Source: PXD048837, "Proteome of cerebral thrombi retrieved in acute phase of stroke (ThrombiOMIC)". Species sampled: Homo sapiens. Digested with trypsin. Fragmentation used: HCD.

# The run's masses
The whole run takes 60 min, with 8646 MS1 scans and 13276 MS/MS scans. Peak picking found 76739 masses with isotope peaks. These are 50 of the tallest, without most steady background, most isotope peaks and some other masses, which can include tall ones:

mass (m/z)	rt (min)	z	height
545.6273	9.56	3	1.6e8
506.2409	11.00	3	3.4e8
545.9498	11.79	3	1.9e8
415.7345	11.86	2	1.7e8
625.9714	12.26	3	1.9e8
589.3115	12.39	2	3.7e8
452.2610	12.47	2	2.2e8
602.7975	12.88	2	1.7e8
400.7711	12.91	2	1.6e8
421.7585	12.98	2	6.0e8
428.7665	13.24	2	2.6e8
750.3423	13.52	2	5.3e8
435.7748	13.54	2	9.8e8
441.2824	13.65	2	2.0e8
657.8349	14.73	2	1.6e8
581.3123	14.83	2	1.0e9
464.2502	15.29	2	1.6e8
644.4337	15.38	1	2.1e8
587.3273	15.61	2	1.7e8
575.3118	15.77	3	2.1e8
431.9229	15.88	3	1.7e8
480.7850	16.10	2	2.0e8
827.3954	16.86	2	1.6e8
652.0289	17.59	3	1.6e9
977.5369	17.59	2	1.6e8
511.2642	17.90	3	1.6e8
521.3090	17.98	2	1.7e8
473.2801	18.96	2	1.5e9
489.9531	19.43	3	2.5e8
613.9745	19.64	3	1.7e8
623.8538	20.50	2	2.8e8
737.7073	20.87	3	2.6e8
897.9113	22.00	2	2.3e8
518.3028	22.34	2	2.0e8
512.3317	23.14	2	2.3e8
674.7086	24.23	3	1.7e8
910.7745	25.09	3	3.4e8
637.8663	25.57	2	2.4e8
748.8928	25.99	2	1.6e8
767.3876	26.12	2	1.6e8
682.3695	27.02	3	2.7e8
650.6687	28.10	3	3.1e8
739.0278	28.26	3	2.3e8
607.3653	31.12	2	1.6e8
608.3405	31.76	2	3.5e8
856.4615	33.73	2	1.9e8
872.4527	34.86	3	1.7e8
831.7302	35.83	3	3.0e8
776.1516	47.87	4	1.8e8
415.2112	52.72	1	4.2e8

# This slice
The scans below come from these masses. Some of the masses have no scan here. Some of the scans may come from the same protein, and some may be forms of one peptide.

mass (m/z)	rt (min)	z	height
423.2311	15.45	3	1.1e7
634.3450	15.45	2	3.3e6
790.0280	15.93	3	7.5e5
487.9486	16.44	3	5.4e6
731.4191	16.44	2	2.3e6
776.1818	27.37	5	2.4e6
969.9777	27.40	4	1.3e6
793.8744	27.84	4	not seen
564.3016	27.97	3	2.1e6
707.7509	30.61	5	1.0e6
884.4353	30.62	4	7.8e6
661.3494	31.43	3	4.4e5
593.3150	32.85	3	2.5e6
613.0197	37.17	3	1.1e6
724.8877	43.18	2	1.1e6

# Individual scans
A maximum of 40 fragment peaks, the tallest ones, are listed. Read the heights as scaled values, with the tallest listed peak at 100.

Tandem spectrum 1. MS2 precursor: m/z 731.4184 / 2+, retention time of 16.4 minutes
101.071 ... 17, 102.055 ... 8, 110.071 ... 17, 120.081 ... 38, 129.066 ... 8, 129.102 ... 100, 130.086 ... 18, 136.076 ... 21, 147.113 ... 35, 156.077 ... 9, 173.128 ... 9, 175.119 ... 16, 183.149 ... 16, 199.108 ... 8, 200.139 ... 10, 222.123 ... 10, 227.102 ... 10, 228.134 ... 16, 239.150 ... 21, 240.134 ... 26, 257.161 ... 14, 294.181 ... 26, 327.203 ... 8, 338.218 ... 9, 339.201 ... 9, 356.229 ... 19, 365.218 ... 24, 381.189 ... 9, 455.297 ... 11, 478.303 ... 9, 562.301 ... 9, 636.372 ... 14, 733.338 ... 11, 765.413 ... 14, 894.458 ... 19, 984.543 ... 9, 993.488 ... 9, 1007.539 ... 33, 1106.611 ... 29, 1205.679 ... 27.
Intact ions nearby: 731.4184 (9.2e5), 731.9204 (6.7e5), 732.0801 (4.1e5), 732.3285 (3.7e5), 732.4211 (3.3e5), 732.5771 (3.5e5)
Possible peptides:
- KQVVLEEGTIAFK (secure)
Annotation:
101.071,imm(Q)
102.055,imm(E)
120.081,imm(F)
129.102,y1-H2O
130.086,y1-NH3
147.113,y1
200.139,internal QV-CO
228.134,internal QV
239.150,b2-H2O
240.134,b2-NH3
257.161,b2
294.181,y2
327.203,internal QVV
338.218,b3-H2O
339.201,b3-NH3
356.229,b3
365.218,y3
455.297,b4
478.303,y4
636.372,y6
765.413,y7
894.458,y8
984.543,b9
1007.539,y9
1106.611,y10
1205.679,y11

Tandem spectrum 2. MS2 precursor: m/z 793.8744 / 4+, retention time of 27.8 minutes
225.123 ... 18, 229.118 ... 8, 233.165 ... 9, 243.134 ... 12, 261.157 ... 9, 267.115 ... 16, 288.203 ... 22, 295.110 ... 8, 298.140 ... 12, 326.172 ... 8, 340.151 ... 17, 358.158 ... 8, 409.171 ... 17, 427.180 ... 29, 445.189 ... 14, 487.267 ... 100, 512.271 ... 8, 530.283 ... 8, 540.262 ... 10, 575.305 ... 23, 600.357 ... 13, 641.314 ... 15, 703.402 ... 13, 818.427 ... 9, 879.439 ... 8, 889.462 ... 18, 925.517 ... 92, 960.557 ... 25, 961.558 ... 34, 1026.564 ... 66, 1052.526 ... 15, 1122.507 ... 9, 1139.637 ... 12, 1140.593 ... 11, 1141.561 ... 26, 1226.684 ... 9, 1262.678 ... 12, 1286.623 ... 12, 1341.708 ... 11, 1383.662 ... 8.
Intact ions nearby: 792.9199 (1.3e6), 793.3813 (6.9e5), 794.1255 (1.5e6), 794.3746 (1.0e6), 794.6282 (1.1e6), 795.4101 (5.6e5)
Possible peptides:
- TLM(ox)FGSYLDDEKNWGLSFYADKPETTK (probable)
Annotation:
575.305,y5
703.402,y6
818.427,y7
889.462,y8
1052.526,y9
1286.623,y11
Likely co-fragmented peptide: ELDSITPEVLPGWK [z=2] - b2 243.134, b3 358.158, y4 487.267, y8 925.517, y9 1026.564, y11 1226.684, y12 1341.708

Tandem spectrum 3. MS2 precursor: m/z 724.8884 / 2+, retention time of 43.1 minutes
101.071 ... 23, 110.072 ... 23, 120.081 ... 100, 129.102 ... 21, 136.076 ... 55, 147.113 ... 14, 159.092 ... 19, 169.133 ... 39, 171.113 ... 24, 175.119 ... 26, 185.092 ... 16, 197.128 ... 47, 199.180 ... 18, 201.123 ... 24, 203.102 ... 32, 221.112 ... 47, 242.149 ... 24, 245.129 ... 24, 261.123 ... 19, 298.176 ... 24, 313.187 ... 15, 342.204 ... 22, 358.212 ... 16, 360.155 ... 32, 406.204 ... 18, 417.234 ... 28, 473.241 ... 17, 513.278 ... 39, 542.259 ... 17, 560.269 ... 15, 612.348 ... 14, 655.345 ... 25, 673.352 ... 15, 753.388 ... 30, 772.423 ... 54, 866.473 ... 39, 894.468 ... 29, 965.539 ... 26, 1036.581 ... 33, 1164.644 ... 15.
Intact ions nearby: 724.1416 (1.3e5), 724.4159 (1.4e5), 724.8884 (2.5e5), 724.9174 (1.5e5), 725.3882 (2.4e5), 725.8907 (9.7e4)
Possible peptides:
- DPFLSLVPYPVTT (secure)
Annotation:
120.081,imm(F)
136.076,imm(Y)
169.133,internal VP-CO
185.092,a2
197.128,internal VP
201.123,internal LS
203.102,y2-H2O
221.112,y2
245.129,internal PF
261.123,internal PY
298.176,internal PVT
358.212,internal PFL
360.155,b3
417.234,y4
473.241,b4
542.259,b5-H2O
560.269,b5
655.345,b6-H2O
673.352,b6
772.423,b7

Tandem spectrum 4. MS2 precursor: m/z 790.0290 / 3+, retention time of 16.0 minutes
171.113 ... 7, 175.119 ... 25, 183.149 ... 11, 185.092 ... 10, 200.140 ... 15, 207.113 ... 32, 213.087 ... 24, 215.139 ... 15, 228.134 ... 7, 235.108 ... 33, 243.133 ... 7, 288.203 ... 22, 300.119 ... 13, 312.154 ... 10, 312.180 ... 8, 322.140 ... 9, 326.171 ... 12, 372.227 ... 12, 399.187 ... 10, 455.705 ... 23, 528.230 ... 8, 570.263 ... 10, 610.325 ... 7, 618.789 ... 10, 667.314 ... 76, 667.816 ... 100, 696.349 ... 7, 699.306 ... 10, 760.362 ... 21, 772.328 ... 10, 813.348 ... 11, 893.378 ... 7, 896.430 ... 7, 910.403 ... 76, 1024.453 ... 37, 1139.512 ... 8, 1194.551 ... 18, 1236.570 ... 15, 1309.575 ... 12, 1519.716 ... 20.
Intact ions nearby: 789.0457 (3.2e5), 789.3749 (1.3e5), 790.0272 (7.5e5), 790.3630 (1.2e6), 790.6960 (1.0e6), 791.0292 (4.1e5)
Possible peptides:
- YASPDVSEPIDGLNPNEEEHR (secure)
Annotation:
171.113,internal GL
175.119,y1
185.092,internal SP
200.140,internal LN-CO
207.113,a2
213.087,internal PD
228.134,internal LN
235.108,b2
300.119,internal SPD
312.154,internal PDV
312.180,y2
322.140,b3
326.171,internal PID
399.187,internal SPDV
455.705,y7^2+
528.230,internal PDVSE
570.263,y4
610.325,internal PIDGLN
699.306,y5
760.362,y13^2+
813.348,y6
893.378,y7-NH3
910.403,y7
1024.453,y8
1194.551,y10
1309.575,y11
1519.716,y13

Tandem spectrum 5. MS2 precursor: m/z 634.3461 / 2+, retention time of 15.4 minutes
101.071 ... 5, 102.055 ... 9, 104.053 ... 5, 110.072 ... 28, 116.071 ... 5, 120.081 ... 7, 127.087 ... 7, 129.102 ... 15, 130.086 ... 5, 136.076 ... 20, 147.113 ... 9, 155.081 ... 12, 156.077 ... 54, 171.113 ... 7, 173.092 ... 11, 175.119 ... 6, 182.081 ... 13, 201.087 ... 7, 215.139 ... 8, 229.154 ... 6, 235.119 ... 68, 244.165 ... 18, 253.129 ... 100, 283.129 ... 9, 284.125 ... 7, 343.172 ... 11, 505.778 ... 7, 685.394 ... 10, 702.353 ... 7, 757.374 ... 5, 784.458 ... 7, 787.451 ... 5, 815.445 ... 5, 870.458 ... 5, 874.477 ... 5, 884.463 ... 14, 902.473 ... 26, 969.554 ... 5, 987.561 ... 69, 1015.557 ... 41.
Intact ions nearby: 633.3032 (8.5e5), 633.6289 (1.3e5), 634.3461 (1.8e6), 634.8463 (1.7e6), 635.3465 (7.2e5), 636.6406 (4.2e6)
Possible peptides:
- EGRPVYISLPH (secure)
Annotation:
102.055,a1
110.072,imm(H)
136.076,imm(Y)
156.077,y1
235.119,y2-H2O
253.129,y2
343.172,b3
702.353,b6
787.451,a7
815.445,b7
874.477,a8
884.463,b8-H2O
902.473,b8
987.561,a9
1015.557,b9

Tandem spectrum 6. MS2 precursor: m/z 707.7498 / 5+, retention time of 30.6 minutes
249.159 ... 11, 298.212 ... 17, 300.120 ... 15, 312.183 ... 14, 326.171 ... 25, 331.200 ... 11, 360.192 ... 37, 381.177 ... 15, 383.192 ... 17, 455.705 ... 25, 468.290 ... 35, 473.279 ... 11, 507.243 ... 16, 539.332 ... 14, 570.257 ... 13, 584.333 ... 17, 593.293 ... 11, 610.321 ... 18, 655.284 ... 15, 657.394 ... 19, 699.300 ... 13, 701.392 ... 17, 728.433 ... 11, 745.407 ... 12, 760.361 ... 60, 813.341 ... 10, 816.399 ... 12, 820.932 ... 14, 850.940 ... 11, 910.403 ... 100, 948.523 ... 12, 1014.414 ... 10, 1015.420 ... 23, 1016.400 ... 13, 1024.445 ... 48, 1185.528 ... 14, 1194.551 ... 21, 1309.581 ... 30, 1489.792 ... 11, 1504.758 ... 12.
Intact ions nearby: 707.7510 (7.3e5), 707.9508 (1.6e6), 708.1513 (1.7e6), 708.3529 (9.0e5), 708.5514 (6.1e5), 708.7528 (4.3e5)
Relative to scan 4, this peptide measures about 1166.65 Da heavier. Shared peaks include that scan's y5, y6, y7, y7^2+, y8, y10, y11 and y13^2+.
Possible peptides:
- PVYISLPHFLYASPDVSEPIDGLNPNEEEHR (probable)
Annotation:
300.120,internal SPD
312.183,y2
326.171,internal PID
360.192,b3
383.192,internal PIDG
455.705,y7^2+
473.279,b4
507.243,y13^3+
570.257,y4
584.333,b10^2+
610.321,internal PIDGLN
699.300,y5
760.361,y13^2+
813.341,y6
850.940,b15^2+
910.403,y7
1024.445,y8
1194.551,y10
1309.581,y11

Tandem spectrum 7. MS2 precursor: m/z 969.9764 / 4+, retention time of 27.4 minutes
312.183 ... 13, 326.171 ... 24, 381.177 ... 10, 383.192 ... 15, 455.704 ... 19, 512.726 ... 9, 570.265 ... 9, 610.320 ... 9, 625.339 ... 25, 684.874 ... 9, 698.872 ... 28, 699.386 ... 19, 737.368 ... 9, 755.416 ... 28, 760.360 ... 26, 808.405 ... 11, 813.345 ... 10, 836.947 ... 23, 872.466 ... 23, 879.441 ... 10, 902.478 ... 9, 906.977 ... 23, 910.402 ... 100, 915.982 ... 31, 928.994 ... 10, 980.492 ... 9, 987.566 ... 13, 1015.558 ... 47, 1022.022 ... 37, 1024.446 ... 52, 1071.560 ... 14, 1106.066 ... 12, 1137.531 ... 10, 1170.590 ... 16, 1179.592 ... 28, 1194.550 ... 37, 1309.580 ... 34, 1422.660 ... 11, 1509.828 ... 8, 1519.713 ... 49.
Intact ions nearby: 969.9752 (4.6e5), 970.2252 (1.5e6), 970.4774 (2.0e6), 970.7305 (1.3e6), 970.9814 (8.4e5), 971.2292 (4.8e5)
Against scan 6, the neutral mass is about 342.16 Da heavier. Recurring here: that scan's y4, y6, y7, y7^2+, y8, y10, y11 and y13^2+. Shifted by that mass, divided by the ion's charge: that scan's b10^2+ to 755.416 (b13^2+ here), b15^2+ to 1022.022 (b18^2+ here).
Possible peptides:
- EGRPVYISLPHFLYASPDVSEPIDGLNPNEEEHR (secure)
Annotation:
326.171,internal PID
383.192,internal PIDG
455.704,y7^2+
512.726,y8^2+
570.265,y4
610.320,internal PIDGLN
625.339,b11^2+
698.872,b12^2+
755.416,b13^2+
760.360,y13^2+
813.345,y6
836.947,b14^2+
872.466,b15^2+
902.478,b8
906.977,b16-H2O^2+
910.402,y7
915.982,b16^2+
987.566,a9
1015.558,b9
1022.022,b18^2+
1024.446,y8
1071.560,b19^2+
1106.066,b20-H2O^2+
1137.531,y9
1170.590,b21-H2O^2+
1179.592,b21^2+
1194.550,y10
1309.580,y11
1422.660,y12
1509.828,b13
1519.713,y13

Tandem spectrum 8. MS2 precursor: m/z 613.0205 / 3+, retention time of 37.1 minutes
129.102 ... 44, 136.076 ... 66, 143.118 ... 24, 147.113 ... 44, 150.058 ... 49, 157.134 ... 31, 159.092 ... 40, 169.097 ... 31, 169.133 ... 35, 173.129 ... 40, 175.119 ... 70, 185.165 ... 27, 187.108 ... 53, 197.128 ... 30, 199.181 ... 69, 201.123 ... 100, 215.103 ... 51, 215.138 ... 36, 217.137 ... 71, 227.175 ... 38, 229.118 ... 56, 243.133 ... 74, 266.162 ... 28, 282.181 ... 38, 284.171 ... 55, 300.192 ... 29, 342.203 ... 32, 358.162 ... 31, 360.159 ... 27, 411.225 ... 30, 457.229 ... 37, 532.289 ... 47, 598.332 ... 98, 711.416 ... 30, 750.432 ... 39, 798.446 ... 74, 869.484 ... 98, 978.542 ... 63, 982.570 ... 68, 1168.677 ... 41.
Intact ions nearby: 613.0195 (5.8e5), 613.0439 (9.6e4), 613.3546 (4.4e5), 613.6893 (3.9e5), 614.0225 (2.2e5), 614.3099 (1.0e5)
Possible peptides:
- VDIEVLSVLASLGASVHK (secure)
Annotation:
129.102,y1-H2O
147.113,y1
187.108,a2
215.103,b2
266.162,y2-H2O
284.171,y2
300.192,a3
342.203,internal IEV
358.162,internal DIE
457.229,b4
598.332,y6
711.416,y7
798.446,y8
869.484,y9
982.570,y10
1168.677,y12

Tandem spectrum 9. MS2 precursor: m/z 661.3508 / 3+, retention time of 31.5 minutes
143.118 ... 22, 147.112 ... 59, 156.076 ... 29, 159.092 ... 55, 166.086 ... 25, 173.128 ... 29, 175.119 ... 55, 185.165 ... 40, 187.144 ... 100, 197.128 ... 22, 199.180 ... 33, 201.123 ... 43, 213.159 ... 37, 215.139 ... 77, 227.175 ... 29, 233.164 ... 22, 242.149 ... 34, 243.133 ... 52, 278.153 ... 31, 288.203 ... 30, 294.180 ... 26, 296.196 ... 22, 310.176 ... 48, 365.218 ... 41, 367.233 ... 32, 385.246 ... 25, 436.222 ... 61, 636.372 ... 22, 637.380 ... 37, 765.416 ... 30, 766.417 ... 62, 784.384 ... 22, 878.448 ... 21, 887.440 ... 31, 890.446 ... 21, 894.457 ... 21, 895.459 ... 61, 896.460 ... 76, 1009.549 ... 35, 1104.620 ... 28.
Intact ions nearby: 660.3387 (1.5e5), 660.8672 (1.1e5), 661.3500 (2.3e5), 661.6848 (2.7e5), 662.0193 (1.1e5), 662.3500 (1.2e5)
Possible peptides:
- LQAVEGGEVVLPAWYTLH (uncertain)
Annotation:
156.076,y1
159.092,imm(W)
242.149,b2
784.384,b8
887.440,y7

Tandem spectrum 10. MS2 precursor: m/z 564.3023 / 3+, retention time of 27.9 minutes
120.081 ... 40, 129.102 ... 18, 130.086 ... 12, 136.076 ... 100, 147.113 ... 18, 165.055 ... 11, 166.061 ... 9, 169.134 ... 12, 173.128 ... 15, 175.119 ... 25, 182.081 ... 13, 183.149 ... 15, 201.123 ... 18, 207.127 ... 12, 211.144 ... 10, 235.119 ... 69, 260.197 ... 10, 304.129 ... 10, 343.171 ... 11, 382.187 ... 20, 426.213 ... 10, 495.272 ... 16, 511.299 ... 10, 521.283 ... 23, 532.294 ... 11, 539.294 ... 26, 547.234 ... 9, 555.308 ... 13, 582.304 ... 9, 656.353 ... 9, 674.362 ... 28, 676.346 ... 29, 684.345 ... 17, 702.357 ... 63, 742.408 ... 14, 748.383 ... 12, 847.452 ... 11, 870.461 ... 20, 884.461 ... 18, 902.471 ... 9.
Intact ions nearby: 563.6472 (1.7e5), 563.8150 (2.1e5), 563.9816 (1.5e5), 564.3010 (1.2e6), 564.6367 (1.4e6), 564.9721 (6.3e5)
Compared with scan 5, the neutral mass is about 423.21 Da heavier. The peaks in common include that scan's b3, b6 and b8. Moved by the same mass: that scan's y2 to 676.346 (y5 here).
Possible peptides:
- EGRPVYISLPHFLY (probable)
Annotation:
120.081,imm(F)
136.076,imm(Y)
173.128,internal IS-CO
182.081,y1
183.149,internal LP-CO
201.123,internal IS
211.144,internal LP
235.119,internal PH
343.171,b3
382.187,internal PHF
495.272,y8^2+
511.299,a5
521.283,b5-H2O
539.294,b5
674.362,a6
676.346,y5
684.345,b6-H2O
702.357,b6
884.461,b8-H2O
902.471,b8

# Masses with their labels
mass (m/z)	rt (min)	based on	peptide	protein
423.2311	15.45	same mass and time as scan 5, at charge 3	EGRPVYISLPH	CD36
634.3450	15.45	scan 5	EGRPVYISLPH	CD36
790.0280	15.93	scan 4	YASPDVSEPIDGLNPNEEEHR	CD36
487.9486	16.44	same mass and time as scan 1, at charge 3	KQVVLEEGTIAFK	CD36
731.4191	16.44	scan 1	KQVVLEEGTIAFK	CD36
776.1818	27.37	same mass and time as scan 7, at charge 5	EGRPVYISLPHFLYASPDVSEPIDGLNPNEEEHR	CD36
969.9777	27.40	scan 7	EGRPVYISLPHFLYASPDVSEPIDGLNPNEEEHR	CD36
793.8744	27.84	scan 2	TLM(ox)FGSYLDDEKNWGLSFYADKPETTK	ORM2
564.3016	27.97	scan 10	EGRPVYISLPHFLY	CD36
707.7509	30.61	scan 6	PVYISLPHFLYASPDVSEPIDGLNPNEEEHR	CD36
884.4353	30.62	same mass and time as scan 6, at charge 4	PVYISLPHFLYASPDVSEPIDGLNPNEEEHR	CD36
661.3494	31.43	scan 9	LQAVEGGEVVLPAWYTLH (uncertain)	ESAM, if the peptide is right
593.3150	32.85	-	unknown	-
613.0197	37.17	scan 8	VDIEVLSVLASLGASVHK	ADSL
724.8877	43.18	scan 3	DPFLSLVPYPVTT	CD36

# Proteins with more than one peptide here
- Scans 1, 3, 4, 5, 6, 7 and 10: 7 peptides of Platelet glycoprotein 4 (CD36, P16671). These scans cover residues 40-52, 184-196 and 335-368 of its 472 residues.